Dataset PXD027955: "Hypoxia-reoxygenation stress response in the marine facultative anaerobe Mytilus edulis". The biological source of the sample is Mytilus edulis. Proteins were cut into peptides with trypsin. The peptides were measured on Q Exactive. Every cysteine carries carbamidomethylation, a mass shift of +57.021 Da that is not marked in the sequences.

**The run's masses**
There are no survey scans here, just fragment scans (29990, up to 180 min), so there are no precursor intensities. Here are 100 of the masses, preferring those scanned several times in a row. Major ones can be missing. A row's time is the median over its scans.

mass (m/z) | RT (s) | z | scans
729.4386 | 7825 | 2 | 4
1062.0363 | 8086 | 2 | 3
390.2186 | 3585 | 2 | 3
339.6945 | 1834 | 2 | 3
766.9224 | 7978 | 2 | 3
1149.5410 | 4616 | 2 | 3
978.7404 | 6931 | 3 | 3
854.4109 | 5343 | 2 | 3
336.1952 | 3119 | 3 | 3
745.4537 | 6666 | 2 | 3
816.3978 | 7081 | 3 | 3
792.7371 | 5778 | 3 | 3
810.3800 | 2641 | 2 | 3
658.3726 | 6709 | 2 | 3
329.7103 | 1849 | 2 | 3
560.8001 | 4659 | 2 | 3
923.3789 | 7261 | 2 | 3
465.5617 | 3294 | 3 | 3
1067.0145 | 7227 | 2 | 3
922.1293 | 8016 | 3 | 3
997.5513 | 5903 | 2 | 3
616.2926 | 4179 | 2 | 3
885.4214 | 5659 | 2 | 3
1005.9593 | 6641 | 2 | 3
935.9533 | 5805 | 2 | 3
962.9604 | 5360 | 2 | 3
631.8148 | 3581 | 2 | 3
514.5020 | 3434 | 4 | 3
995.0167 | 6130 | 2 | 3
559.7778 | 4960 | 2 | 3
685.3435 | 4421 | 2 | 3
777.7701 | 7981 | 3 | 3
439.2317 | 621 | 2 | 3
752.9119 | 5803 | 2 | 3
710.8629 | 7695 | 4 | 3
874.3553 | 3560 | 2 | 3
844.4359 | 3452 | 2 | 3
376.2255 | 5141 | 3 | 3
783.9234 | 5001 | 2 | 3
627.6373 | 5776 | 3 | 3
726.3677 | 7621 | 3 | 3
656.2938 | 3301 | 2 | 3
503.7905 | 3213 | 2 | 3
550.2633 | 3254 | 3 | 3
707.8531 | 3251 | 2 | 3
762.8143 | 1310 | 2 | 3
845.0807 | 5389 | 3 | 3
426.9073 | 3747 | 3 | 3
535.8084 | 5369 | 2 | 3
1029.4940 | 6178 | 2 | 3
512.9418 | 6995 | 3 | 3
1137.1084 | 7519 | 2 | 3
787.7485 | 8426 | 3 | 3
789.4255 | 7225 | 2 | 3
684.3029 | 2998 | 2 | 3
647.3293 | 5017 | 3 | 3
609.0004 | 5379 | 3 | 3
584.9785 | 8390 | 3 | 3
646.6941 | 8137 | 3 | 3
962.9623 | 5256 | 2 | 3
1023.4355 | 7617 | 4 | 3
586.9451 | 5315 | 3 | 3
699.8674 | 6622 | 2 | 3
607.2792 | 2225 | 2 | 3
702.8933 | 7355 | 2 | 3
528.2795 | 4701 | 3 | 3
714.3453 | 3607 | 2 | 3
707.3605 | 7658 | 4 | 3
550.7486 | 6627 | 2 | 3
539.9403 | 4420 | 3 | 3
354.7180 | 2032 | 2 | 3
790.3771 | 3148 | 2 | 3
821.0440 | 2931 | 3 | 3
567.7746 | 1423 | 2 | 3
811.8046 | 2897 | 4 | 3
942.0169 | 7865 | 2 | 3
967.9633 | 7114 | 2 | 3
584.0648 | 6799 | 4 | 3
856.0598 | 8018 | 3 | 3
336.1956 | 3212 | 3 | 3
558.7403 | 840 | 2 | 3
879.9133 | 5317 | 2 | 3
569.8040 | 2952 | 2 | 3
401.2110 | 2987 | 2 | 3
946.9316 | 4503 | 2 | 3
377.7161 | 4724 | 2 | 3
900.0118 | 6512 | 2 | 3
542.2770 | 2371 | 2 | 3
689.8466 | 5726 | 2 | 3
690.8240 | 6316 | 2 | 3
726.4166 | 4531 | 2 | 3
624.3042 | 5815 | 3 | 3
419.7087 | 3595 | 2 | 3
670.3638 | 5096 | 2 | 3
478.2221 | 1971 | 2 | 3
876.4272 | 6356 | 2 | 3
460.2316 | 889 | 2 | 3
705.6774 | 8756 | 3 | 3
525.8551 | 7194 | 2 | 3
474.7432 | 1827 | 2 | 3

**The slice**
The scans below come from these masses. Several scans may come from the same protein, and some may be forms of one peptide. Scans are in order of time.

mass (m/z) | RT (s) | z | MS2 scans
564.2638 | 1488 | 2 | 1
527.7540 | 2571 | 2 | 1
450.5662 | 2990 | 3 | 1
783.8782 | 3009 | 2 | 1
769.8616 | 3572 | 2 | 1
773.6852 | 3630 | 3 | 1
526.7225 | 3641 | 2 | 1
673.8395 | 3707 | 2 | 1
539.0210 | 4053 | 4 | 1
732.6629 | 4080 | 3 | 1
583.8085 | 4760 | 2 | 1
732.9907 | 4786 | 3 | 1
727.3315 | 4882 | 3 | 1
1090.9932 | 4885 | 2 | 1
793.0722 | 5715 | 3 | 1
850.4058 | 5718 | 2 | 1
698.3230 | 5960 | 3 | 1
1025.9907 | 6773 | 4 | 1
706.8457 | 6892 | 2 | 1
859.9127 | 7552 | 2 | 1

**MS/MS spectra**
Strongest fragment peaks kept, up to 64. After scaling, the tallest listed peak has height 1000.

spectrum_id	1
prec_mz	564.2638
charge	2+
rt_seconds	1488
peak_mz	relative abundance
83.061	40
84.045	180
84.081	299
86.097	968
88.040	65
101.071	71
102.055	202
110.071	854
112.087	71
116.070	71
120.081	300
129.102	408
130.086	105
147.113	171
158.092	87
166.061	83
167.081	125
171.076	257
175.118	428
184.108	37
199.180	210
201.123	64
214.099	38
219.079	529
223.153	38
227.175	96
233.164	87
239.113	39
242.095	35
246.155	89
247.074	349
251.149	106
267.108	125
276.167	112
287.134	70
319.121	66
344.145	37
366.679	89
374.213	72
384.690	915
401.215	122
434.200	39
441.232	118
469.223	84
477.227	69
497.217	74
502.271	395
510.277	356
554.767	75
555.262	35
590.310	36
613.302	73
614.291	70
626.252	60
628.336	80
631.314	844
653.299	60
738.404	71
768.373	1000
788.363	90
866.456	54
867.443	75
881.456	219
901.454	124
Sequences that fit:
  DMIHEQQAR (prob. 0.90)
Fragment matches:
84.045 → immonium E-H2O
86.097 → immonium L/I
88.040 → a1
101.071 → immonium Q
102.055 → immonium E
110.071 → immonium H
112.087 → immonium R-NH3
158.092 → y1-NH3
175.118 → y1
219.079 → a2
223.153 → internal IH-CO
239.113 → internal HE-CO
246.155 → y2
247.074 → b2
251.149 → internal IH
267.108 → internal HE
374.213 → y3
384.690 → y6^2
441.232 → y7^2
469.223 → a4
497.217 → b4
502.271 → y4
555.262 → precursor-H2O^2
613.302 → y5-H2O
614.291 → y5-NH3
631.314 → y5
768.373 → y6
881.456 → y7

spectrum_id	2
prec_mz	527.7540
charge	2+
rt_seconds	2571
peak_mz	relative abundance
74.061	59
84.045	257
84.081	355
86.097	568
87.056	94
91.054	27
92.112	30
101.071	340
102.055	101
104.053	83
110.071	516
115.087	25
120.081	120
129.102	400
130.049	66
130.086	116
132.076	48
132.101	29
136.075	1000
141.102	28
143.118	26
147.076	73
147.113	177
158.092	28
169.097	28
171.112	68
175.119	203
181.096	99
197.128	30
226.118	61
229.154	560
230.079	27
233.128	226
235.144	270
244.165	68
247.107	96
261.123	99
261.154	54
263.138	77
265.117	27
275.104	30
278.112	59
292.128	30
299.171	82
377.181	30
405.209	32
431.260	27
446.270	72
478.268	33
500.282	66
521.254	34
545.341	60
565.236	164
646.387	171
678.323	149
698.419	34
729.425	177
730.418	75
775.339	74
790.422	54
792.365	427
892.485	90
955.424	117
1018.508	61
Sequences that fit:
  VYNLCTER (prob. 0.99)
Fragment matches:
74.061 → immonium T
84.045 → immonium E-H2O
86.097 → immonium L/I
87.056 → immonium N
102.055 → immonium E
136.075 → immonium Y
158.092 → y1-NH3
175.119 → y1
235.144 → a2
263.138 → b2
377.181 → b3
405.209 → y3
565.236 → y4
678.323 → y5
775.339 → y6-NH3
792.365 → y6
955.424 → y7

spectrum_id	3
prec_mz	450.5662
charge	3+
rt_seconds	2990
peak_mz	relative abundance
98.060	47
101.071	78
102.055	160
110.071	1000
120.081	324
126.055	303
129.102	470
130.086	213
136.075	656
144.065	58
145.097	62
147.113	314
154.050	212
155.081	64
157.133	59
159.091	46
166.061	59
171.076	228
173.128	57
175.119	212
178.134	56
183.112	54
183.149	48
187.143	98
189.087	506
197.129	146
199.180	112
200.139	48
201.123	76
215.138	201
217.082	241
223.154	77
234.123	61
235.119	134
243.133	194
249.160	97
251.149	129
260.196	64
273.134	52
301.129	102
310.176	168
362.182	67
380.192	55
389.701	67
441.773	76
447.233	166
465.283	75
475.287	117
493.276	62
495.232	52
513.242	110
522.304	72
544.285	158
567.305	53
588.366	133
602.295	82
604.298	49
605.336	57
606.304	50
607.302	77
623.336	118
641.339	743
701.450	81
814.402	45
Sequences that fit:
  SELELHPPHYK (prob. 0.99)
Fragment matches:
102.055 → immonium E
110.071 → immonium H
129.102 → y1-H2O
130.086 → y1-NH3
136.075 → immonium Y
147.113 → y1
189.087 → a2
215.138 → internal EL-CO
217.082 → b2
223.154 → internal LH-CO
235.119 → internal HP
243.133 → internal EL
251.149 → internal LH
273.134 → internal HY-CO
301.129 → internal HY
310.176 → y2
362.182 → internal ELH-H2O
380.192 → internal ELH
389.701 → y6^2
447.233 → y3
493.276 → internal LELH
495.232 → internal PPHY
544.285 → y4
567.305 → y9^2
602.295 → b10^2
641.339 → y5

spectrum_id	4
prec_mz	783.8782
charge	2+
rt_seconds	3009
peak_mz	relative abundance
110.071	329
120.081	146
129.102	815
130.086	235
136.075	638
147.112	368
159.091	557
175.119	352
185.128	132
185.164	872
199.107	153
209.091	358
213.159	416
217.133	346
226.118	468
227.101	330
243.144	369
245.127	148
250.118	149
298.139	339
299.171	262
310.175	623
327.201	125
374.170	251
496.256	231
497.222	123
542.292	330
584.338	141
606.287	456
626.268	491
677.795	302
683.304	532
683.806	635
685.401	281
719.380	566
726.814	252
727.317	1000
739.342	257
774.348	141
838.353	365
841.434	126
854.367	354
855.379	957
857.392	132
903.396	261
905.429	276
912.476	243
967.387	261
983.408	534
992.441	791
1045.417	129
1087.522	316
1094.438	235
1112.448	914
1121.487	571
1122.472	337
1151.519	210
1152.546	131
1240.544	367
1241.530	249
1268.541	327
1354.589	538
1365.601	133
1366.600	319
Sequences that fit:
  VINKEEDENWYK (prob. 0.99)
Fragment matches:
129.102 → y1-H2O
130.086 → y1-NH3
136.075 → immonium Y
147.112 → y1
159.091 → immonium W
185.164 → a2
213.159 → b2
310.175 → y2
327.201 → b3
496.256 → y3
584.338 → b5
677.795 → y10^2
739.342 → y5
854.367 → y6
983.408 → y7
1094.438 → y8-H2O
1112.448 → y8
1240.544 → y9
1354.589 → y10
Probable co-eluting peptide: ISPFEHQTYCQR/2 at m/z 783.36, with y1 175.119, y4 626.268, y5 727.317, y6 855.379, y9 1268.541, y10 1365.601

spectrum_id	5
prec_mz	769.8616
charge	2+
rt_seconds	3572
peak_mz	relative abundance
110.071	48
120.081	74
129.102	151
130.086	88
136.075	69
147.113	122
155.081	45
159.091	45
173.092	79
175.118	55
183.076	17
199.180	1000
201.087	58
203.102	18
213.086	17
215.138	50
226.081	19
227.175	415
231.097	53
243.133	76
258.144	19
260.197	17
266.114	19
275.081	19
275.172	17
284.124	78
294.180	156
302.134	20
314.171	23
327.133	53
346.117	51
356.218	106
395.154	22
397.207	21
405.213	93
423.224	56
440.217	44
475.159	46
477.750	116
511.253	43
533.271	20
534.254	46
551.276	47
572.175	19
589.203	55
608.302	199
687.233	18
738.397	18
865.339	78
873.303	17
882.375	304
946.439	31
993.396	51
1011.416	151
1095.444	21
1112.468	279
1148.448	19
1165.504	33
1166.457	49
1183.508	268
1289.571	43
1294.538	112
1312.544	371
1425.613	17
Sequences that fit:
  LIEATENCGQEFK (prob. 0.99)
Fragment matches:
120.081 → immonium F
129.102 → y1-H2O
130.086 → y1-NH3
147.113 → y1
155.081 → internal AT-H2O
173.092 → internal AT
183.076 → internal EA-H2O
199.180 → a2
201.087 → internal EA
203.102 → internal TE-CO
213.086 → internal TE-H2O
215.138 → internal IE-CO
227.175 → b2
231.097 → internal TE
243.133 → internal IE
275.081 → internal NC
284.124 → internal EAT-H2O
294.180 → y2
302.134 → internal EAT
314.171 → internal IEA
346.117 → internal CGQ
356.218 → b3
405.213 → y3-H2O
423.224 → y3
475.159 → internal CGQE
533.271 → y4-H2O
534.254 → y4-NH3
551.276 → y4
608.302 → y5
882.375 → y7
1011.416 → y8
1095.444 → y9-NH3
1112.468 → y9
1183.508 → y10
1294.538 → y11-H2O
1312.544 → y11

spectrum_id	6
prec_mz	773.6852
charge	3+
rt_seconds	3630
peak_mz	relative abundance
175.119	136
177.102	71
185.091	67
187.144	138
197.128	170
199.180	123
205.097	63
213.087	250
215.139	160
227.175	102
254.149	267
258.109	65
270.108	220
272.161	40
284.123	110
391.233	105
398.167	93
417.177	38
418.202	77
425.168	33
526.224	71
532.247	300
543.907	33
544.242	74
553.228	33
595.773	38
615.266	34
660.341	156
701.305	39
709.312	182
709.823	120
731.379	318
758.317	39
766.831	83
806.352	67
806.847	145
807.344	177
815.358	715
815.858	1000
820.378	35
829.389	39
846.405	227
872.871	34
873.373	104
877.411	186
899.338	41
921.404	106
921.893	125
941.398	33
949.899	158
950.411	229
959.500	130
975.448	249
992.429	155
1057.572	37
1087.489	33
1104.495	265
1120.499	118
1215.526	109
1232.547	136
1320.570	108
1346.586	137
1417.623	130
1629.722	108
Sequences that fit:
  LTGFGPDPDANQEEDAKNNER selected as M+2 (prob. 0.99)
Fragment matches:
175.119 → y1
177.102 → internal GF-CO
185.091 → internal PD-CO
187.144 → a2
197.128 → b2-H2O
205.097 → internal GF
213.087 → internal PD
215.139 → b2
254.149 → b3-H2O
258.109 → internal QE
270.108 → internal GPD
272.161 → b3
284.123 → internal PDA
398.167 → internal PDAN
417.177 → internal FGPD
418.202 → y3
425.168 → internal PDPD
526.224 → internal PDANQ
532.247 → y4
544.242 → y9-NH3^2
660.341 → y5
709.312 → y12^2
731.379 → y6
758.317 → y13-NH3^2
766.831 → y13^2
806.352 → y14-H2O^2
806.847 → y14-NH3^2
807.344 → y14-NH3^2 isotope
815.358 → y14^2
815.858 → y14^2 isotope
829.389 → y7-NH3
846.405 → y7
872.871 → y15^2
873.373 → y15^2 isotope
921.404 → y16^2
949.899 → y17^2
950.411 → b18^2
975.448 → y8
1104.495 → y9
1215.526 → y10-NH3
1232.547 → y10
1346.586 → y11
1417.623 → y12
1629.722 → y14

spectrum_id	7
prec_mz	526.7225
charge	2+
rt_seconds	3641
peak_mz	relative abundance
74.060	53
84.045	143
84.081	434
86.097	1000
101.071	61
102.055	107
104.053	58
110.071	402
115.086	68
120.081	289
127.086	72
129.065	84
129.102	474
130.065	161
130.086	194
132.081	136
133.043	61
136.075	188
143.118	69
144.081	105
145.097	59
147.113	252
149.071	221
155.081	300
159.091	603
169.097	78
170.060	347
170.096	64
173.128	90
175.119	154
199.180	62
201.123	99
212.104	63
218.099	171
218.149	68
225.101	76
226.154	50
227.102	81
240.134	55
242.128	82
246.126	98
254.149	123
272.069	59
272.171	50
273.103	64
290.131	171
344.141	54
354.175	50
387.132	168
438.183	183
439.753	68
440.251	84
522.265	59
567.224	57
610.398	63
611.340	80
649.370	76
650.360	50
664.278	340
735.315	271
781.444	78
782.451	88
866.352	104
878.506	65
Sequences that fit:
  WMAPECMK (prob. 0.99)
Fragment matches:
84.045 → immonium E-H2O
84.081 → immonium K-NH3
102.055 → immonium E
104.053 → immonium M
129.102 → y1-H2O
130.086 → y1-NH3
133.043 → immonium C(cam)
147.113 → y1
159.091 → immonium W
290.131 → a2
387.132 → internal PEC
438.183 → y3
567.224 → y4
664.278 → y5
735.315 → y6
866.352 → y7

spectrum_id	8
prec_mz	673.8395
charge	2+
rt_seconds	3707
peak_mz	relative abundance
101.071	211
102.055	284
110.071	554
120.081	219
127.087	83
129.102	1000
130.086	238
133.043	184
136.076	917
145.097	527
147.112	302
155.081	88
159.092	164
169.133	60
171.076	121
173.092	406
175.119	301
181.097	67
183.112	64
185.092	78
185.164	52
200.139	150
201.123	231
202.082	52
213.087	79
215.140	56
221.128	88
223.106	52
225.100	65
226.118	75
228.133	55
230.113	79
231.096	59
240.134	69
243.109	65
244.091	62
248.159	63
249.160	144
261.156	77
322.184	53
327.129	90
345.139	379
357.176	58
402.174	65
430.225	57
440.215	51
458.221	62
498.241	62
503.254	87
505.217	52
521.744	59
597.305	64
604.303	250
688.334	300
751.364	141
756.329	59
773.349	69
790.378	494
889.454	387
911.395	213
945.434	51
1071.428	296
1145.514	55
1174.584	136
Sequences that fit:
  TAGDIVWTNQNK (prob. 0.99)
Fragment matches:
101.071 → immonium Q
129.102 → y1-H2O
130.086 → y1-NH3
145.097 → a2
147.112 → y1
155.081 → b2-H2O
159.092 → immonium W
173.092 → b2
230.113 → b3
244.091 → internal AGD
261.156 → y2
327.129 → b4-H2O
345.139 → b4
357.176 → internal AGDI
402.174 → internal WTN
430.225 → a5
440.215 → b5-H2O
458.221 → b5
503.254 → y4
604.303 → y5
773.349 → y6-NH3
790.378 → y6
889.454 → y7
1174.584 → y10

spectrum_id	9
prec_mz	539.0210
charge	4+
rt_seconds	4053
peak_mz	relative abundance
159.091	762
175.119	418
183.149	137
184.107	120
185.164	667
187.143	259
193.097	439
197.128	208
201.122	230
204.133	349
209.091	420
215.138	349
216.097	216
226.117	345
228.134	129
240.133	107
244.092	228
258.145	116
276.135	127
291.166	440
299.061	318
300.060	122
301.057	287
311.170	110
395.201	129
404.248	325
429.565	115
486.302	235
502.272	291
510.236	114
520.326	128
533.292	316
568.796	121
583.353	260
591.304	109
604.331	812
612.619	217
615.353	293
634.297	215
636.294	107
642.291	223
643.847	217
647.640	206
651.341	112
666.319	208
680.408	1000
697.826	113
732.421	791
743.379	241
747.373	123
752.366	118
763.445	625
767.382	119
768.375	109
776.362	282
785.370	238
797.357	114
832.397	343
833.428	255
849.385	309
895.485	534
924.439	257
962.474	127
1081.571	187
Sequences that fit:
  VINKEEDENWYKAELSGK selected as M+1 (prob. 0.98)
Fragment matches:
159.091 → immonium W
185.164 → a2
204.133 → y2
258.145 → y5-H2O^2
291.166 → y3
404.248 → y4
533.292 → y5
604.331 → y6
732.421 → y7
849.385 → y14^2
895.485 → y8
1081.571 → y9

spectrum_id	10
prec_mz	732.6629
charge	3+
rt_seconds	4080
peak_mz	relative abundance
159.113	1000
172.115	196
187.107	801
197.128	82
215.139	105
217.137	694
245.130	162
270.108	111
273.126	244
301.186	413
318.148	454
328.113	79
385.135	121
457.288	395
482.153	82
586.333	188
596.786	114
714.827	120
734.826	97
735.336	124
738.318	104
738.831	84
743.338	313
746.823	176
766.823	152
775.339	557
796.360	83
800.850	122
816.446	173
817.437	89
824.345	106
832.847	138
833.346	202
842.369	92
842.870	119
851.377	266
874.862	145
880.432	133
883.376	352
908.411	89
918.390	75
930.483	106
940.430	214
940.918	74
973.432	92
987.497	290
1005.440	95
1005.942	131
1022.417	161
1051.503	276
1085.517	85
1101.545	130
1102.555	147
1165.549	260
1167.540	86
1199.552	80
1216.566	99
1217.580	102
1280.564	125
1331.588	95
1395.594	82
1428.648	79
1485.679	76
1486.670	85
Sequences that fit:
  SVMITDGPDDNGNM[+15.9949]FERPGK (prob. 0.99)
Fragment matches:
159.113 → a2
187.107 → b2
197.128 → internal IT-H2O
215.139 → internal IT
217.137 → internal MI-CO
245.130 → internal MI
270.108 → internal DGP
301.186 → y3
318.148 → b3
328.113 → internal PDD
385.135 → internal DGPD
457.288 → y4
586.333 → y5
714.827 → y13-CH4SO^2
738.318 → y13-NH3^2
743.338 → y14-CH4SO^2
746.823 → y13^2
766.823 → y14-NH3^2
775.339 → y14^2
800.850 → y15-CH4SO^2
824.345 → y15-NH3^2
832.847 → y15^2
833.346 → y15^2 isotope
851.377 → y16-CH4SO^2
874.862 → y16-NH3^2
880.432 → y7
883.376 → y16^2
930.483 → y8-CH4SO
973.432 → y18-CH4SO^2
987.497 → y9-CH4SO
1005.440 → y18^2
1005.942 → y18^2 isotope
1051.503 → y9
1101.545 → y10-CH4SO
1102.555 → y10-CH4SO isotope
1165.549 → y10
1216.566 → y11-CH4SO
1280.564 → y11
1331.588 → y12-CH4SO
1395.594 → y12
1428.648 → y13-CH4SO
1485.679 → y14-CH4SO
1486.670 → y14-CH4SO isotope

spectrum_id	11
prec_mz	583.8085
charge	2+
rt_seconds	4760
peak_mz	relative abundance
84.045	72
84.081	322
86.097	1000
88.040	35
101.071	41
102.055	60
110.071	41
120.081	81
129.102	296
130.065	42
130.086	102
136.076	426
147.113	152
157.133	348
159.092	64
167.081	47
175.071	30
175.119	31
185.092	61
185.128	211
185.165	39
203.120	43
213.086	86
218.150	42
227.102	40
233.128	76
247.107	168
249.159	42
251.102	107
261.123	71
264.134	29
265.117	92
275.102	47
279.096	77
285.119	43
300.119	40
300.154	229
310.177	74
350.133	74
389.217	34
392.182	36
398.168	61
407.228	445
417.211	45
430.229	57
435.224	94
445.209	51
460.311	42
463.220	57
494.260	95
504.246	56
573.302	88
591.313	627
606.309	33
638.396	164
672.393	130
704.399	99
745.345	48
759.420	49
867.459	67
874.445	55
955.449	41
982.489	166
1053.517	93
Sequences that fit:
  LADYIPSPYK (prob. 0.99)
Fragment matches:
84.081 → immonium K-NH3
86.097 → immonium L/I
88.040 → immonium D
129.102 → y1-H2O
130.086 → y1-NH3
136.076 → immonium Y
147.113 → y1
157.133 → a2
167.081 → internal PS-H2O
185.092 → internal PS
185.128 → b2
233.128 → internal PY-CO
251.102 → internal DY-CO
261.123 → internal PY
279.096 → internal DY
300.154 → b3
310.177 → y2
350.133 → internal ADY
389.217 → y3-H2O
392.182 → internal DYI
407.228 → y3
435.224 → a4
445.209 → b4-H2O
463.220 → b4
494.260 → y4
573.302 → y5-H2O
591.313 → y5
704.399 → y6
867.459 → y7
982.489 → y8
1053.517 → y9

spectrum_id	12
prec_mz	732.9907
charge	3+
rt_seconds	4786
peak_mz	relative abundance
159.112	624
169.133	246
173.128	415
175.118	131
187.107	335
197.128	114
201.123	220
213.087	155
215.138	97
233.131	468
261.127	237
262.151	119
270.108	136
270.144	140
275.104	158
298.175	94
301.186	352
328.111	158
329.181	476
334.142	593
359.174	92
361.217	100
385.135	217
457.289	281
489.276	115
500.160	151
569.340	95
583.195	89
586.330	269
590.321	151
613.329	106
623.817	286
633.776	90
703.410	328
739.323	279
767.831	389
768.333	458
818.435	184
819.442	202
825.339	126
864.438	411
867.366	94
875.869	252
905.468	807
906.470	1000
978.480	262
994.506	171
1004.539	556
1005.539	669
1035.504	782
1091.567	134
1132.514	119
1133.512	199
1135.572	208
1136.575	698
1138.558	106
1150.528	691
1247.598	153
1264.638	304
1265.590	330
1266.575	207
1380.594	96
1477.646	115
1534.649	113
Compared with scan 10, the neutral mass is about 0.98 Da heavier. The peaks in common include scan 10's b2, y3, y4 and y5.
Sequences that fit:
  SVM[+15.9949]ITDGPDDN[+0.9840]GNMFERPGK (prob. 0.98)
Fragment matches:
159.112 → a2
187.107 → b2
270.108 → internal DGP
270.144 → b3-CH4SO
301.186 → y3
328.111 → internal PDD
334.142 → b3
385.135 → internal DGPD
457.289 → y4
500.160 → internal PDDN[+0.9840]G
586.330 → y5
739.323 → y13^2
767.831 → y14^2
768.333 → y14^2 isotope
825.339 → y15^2
864.438 → y7
875.869 → y16^2
978.480 → y8
1035.504 → y9
1132.514 → y10-H2O
1133.512 → y10-NH3
1150.528 → y10
1380.594 → y12
1477.646 → y13
1534.649 → y14

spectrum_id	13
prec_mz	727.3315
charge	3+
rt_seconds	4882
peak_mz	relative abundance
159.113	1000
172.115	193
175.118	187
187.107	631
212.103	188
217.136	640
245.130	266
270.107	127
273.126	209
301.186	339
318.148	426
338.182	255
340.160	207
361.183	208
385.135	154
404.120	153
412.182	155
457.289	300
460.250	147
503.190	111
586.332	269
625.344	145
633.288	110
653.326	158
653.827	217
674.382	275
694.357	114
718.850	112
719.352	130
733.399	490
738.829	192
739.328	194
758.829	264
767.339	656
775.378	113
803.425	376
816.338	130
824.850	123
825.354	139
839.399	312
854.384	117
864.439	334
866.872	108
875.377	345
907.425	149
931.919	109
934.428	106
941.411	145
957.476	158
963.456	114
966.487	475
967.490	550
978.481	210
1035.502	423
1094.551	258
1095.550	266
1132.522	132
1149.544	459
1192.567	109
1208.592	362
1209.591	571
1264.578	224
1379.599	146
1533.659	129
Compared with scan 10, this peptide measures about 15.99 Da lighter. Recurring here: that scan's b2, b3, y3, y4 and y5. Shifted by that mass: that scan's y7 to 864.439, y9 to 1035.502, y10 to 1149.544, y11 to 1264.578, y12 to 1379.599.
Sequences that fit:
  SVMITDGPDDNGNMFERPGK (prob. 0.99)
Fragment matches:
159.113 → a2
187.107 → b2
217.136 → internal MI-CO
245.130 → internal MI
270.107 → internal DGP
301.186 → y3
318.148 → b3
385.135 → internal DGPD
457.289 → y4
586.332 → y5
733.399 → y6
738.829 → y13^2
739.328 → y13^2 isotope
758.829 → y14-NH3^2
767.339 → y14^2
816.338 → y15-NH3^2
824.850 → y15^2
825.354 → y15^2 isotope
864.439 → y7
866.872 → y16-NH3^2
875.377 → y16^2
931.919 → y17^2
978.481 → y8
1035.502 → y9
1132.522 → y10-NH3
1149.544 → y10
1264.578 → y11
1379.599 → y12

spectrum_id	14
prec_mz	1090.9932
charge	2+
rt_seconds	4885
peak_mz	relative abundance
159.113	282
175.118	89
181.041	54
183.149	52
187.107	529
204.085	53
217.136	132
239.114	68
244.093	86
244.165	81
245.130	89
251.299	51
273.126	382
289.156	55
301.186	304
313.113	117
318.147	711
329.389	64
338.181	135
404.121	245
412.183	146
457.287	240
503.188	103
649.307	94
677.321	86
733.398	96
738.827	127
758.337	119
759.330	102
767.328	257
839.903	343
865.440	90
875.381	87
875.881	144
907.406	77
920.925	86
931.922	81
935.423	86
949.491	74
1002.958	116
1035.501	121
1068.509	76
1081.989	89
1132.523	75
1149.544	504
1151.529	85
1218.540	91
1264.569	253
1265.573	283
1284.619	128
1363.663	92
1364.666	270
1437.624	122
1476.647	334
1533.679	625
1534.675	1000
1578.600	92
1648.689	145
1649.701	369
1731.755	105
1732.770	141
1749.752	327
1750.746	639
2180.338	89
Sequences that fit:
  SVMITDGPDDNGNMFERPGK selected as M+1 (prob. 0.99)
Fragment matches:
159.113 → a2
187.107 → b2
217.136 → internal MI-CO
245.130 → internal MI
301.186 → y3
318.147 → b3
457.287 → y4
733.398 → y6
738.827 → y13^2
758.337 → y14-H2O^2
767.328 → y14^2
875.381 → y16^2
875.881 → y16^2 isotope
931.922 → y17^2
1035.501 → y9
1081.989 → precursor-NH3^2
1132.523 → y10-NH3
1149.544 → y10
1264.569 → y11
1265.573 → y11 isotope
1476.647 → y13
1533.679 → y14
1534.675 → y14 isotope
1648.689 → y15
1649.701 → y15 isotope
1731.755 → y16-H2O
1732.770 → y16-H2O isotope
1749.752 → y16
1750.746 → y16 isotope

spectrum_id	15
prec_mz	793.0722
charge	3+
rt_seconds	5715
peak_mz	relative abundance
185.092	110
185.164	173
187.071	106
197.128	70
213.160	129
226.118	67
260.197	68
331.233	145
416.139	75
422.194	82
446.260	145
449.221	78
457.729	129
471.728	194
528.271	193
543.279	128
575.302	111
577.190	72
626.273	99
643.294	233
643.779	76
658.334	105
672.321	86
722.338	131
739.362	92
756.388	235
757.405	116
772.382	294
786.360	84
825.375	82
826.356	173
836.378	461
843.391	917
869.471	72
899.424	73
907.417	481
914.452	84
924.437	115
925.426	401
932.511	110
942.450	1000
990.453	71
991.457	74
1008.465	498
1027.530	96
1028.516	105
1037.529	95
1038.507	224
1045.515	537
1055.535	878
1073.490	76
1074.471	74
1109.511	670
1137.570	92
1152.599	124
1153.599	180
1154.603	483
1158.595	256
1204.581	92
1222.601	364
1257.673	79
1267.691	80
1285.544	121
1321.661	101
Sequences that fit: none found

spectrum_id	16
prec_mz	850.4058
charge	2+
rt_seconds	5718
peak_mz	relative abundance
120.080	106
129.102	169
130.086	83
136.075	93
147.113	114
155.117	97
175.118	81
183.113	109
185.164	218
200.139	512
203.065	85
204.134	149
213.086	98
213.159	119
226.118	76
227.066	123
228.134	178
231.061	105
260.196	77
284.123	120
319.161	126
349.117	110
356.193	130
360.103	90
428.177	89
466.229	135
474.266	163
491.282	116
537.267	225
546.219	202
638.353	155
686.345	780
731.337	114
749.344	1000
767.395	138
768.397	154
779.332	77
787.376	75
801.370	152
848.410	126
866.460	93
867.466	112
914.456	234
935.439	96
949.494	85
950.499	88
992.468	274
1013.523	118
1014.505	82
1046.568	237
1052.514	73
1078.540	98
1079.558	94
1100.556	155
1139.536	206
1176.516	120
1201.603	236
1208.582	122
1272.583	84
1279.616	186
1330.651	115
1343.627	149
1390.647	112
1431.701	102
Sequences that fit:
  VINSM[+15.9949]FGSVPDAFDGK (prob. 0.99)
Fragment matches:
120.080 → immonium F
129.102 → y1-H2O
130.086 → y1-NH3
147.113 → y1
185.164 → a2
204.134 → y2
213.159 → b2
284.123 → internal PDA
319.161 → y3
349.117 → internal NSM[+15.9949]
466.229 → y4
537.267 → y5
546.219 → internal PDAFD
731.337 → y7-H2O
749.344 → y7
848.410 → y8
935.439 → y9
992.468 → y10
1139.536 → y11
Probable co-eluting peptide: NIQAEEM[+15.9949]VEFSSGLK/2 at m/z 849.41, with b2 228.134, y2 260.196, b3 356.193, y5 491.282, y6 638.353, y7 767.395, y8 866.460

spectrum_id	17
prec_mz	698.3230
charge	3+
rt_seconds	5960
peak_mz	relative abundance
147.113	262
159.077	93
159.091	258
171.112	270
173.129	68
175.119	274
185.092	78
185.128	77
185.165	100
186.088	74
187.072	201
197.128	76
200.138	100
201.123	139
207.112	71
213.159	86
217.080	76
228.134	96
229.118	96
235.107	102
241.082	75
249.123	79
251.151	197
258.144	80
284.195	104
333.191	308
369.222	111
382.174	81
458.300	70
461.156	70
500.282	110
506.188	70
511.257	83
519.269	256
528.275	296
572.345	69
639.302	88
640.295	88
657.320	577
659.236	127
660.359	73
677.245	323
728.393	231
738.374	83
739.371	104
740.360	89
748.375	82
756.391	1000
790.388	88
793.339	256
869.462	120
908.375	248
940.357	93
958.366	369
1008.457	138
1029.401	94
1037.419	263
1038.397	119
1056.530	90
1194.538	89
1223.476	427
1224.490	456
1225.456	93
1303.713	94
Sequences that fit:
  KGDNIEVIGEEDCNWWK selected as M+1 (prob. 0.99)
Fragment matches:
147.113 → y1
159.077 → internal GE-CO
159.091 → immonium W
171.112 → internal IG
185.165 → internal VI-CO
187.072 → internal GE
200.138 → internal NI-CO
201.123 → internal EV-CO
213.159 → internal VI
228.134 → internal NI
229.118 → internal EV
333.191 → y2
461.156 → internal CNW
500.282 → a5
511.257 → b5-NH3
519.269 → y3
528.275 → b5
639.302 → b6-H2O
640.295 → b6-NH3
657.320 → b6
728.393 → a7
738.374 → b7-H2O
739.371 → b7-NH3
756.391 → b7
793.339 → y5
869.462 → b8
908.375 → y6
1037.419 → y7
1223.476 → y9
1224.490 → y9 isotope

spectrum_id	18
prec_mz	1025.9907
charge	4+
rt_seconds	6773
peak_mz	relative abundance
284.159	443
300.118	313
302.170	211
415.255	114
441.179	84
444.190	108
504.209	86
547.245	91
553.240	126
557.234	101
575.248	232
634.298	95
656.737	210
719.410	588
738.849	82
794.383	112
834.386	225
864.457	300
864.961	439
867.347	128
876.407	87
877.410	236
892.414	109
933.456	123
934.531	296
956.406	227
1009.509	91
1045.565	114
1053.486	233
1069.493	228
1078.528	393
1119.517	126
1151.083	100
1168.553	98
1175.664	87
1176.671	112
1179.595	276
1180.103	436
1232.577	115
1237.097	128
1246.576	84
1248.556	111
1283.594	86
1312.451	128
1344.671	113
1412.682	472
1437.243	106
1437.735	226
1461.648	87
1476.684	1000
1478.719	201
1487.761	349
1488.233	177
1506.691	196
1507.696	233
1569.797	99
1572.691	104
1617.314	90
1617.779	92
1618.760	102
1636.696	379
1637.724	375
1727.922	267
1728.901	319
Sequences that fit:
  STEWAYEPYTGQTIDGPHNGPAPGPWDIQSKPSQLFK selected as M+1 (prob. 0.55)
  STEWAYEPYTGQTIDGPHN[+0.9840]GPAPGPWDIQSKPSQLFK (prob. 0.20)
  STEWAYEPYTGQ[+0.9840]TIDGPHNGPAPGPWDIQSKPSQLFK (prob. 0.10)
  none of these (prob. 0.15)
Fragment matches (first sequence):
300.118 → b3-H2O
415.255 → y7-H2O^2
504.209 → b4
547.245 → a5
553.240 → internal PGPWD
557.234 → b5-H2O
575.248 → b5
719.410 → y6
864.457 → y15^2
864.961 → y15^2 isotope
867.347 → b7
934.531 → y8
1045.565 → y9-NH3
1078.528 → y30^3
1151.083 → y21^2
1175.664 → y10
1176.671 → y10 isotope
1179.595 → y22^2
1180.103 → y22^2 isotope
1237.097 → y23^2
1478.719 → y28-NH3^2
1617.314 → y30^2
1727.922 → y15

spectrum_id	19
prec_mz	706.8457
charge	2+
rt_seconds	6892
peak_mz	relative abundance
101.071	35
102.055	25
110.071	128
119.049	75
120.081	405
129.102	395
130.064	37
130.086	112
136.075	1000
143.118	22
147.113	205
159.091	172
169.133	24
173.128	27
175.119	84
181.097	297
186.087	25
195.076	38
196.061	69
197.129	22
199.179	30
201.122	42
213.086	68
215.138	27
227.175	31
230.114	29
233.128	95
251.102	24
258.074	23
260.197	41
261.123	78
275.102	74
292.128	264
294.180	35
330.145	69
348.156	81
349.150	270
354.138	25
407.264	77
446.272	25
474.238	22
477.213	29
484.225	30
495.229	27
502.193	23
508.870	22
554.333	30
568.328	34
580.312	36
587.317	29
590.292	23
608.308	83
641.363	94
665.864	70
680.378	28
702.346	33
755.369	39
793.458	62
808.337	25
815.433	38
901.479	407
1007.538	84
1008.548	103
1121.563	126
Sequences that fit:
  YQGYPYSFLFK (prob. 0.99)
Fragment matches:
101.071 → immonium Q
120.081 → immonium F
129.102 → y1-H2O
130.086 → y1-NH3
136.075 → immonium Y
147.113 → y1
186.087 → internal QG
233.128 → internal YP-CO
251.102 → internal YS
261.123 → internal YP
275.102 → b2-NH3
292.128 → b2
294.180 → y2
330.145 → internal PYS-H2O
348.156 → internal PYS
349.150 → b3
407.264 → y3
554.333 → y4
608.308 → internal PYSFL
641.363 → y5
755.369 → internal PYSFLF
901.479 → y7
1121.563 → y9

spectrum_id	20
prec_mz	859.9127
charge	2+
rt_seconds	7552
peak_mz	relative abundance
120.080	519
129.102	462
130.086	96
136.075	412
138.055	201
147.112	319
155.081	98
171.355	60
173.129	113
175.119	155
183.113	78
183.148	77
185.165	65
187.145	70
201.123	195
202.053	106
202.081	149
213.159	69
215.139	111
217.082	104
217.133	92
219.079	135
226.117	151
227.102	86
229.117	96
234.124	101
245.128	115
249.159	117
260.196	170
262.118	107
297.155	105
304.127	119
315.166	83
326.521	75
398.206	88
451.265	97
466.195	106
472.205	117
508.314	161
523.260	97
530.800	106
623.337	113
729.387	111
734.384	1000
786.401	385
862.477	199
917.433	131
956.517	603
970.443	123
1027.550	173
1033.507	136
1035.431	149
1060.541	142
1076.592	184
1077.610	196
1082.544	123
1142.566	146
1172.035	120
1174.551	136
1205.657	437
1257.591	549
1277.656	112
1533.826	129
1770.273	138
Sequences that fit:
  ISNFDDAGLYDTFLK (prob. 0.90)
Fragment matches:
120.080 → immonium F
129.102 → y1-H2O
130.086 → y1-NH3
136.075 → immonium Y
147.112 → y1
173.129 → a2
183.113 → b2-H2O
201.123 → b2
260.196 → y2
297.155 → b3-H2O
315.166 → b3
508.314 → y4
623.337 → y5
786.401 → y6
956.517 → y8
1027.550 → y9
1142.566 → y10
1257.591 → y11

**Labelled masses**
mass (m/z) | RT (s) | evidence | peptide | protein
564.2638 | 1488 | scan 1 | DMIHEQQAR | GRB2 (A0A8S3UXG3)
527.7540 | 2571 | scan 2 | VYNLCTER | Phosphatidylinositol 3,4,5-trisphosphate 3-phosphatase and dual-specificity protein phosphatase PTEN (A0A8S3SBM2)
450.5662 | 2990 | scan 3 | SELELHPPHYK | CYC1 (A0A8S3S9P6)
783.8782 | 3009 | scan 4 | VINKEEDENWYK | GRB2 (A0A8S3UXG3)
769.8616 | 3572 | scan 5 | LIEATENCGQEFK | monoamine oxidase (A0A8S3UL00)
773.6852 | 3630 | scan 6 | LTGFGPDPDANQEEDAKNNER selected as M+2 | Receptor protein-tyrosine kinase (A0A8S3SJU0)
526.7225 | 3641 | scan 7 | WMAPECMK | Receptor protein-tyrosine kinase (A0A8S3SJU0)
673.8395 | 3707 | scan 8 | TAGDIVWTNQNK | a variant or close relative of Receptor protein-tyrosine kinase (A0A8S3SJU0)
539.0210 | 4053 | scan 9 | VINKEEDENWYKAELSGK selected as M+1 | GRB2 (A0A8S3UXG3)
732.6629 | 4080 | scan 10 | SVMITDGPDDNGNM[+15.9949]FERPGK | CYC1 (A0A8S3S9P6)
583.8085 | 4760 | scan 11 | LADYIPSPYK | CYC1 (A0A8S3S9P6)
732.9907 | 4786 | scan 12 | SVM[+15.9949]ITDGPDDN[+0.9840]GNMFERPGK | CYC1 (A0A8S3S9P6)
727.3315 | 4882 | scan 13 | SVMITDGPDDNGNMFERPGK | CYC1 (A0A8S3S9P6)
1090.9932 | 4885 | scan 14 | SVMITDGPDDNGNMFERPGK selected as M+1 | CYC1 (A0A8S3S9P6)
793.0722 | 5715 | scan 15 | not assigned | -
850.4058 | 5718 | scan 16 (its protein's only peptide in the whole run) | VINSM[+15.9949]FGSVPDAFDGK | Uncharacterized protein (A0A8S3U042) (rests on one peptide)
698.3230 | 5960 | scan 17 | KGDNIEVIGEEDCNWWK selected as M+1 | GRB2 (A0A8S3UXG3)
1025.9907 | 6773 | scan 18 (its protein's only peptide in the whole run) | STEWAYEPYTGQTIDGPHNGPAPGPWDIQSKPSQLFK selected as M+1 (modification uncertain) | Protein SSUH2 homolog (A0A8S3Q1J0) (rests on one peptide)
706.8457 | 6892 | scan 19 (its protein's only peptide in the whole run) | YQGYPYSFLFK | OST3 (A0A8S3TX74) (rests on one peptide)
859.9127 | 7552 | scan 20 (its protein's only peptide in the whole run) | ISNFDDAGLYDTFLK | RNA helicase (A0A8S3UNF0) (rests on one peptide)

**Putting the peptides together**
- Scans 1, 4, 9 and 17: 4 peptides of GRB2 (MEDL_57883, A0A8S3UXG3). These scans cover residues 27-44, 156-164 and 184-200 of its 218 residues.
- Scans 3, 10, 11, 12, 13 and 14: 3 peptides of CYC1 (MEDL_29731, A0A8S3S9P6). These scans cover residues 65-75 and 131-160 of its 305 residues.
- Scans 6, 7 and 8: 3 peptides of Receptor protein-tyrosine kinase (MEDL_34461, A0A8S3SJU0) or of its close relatives.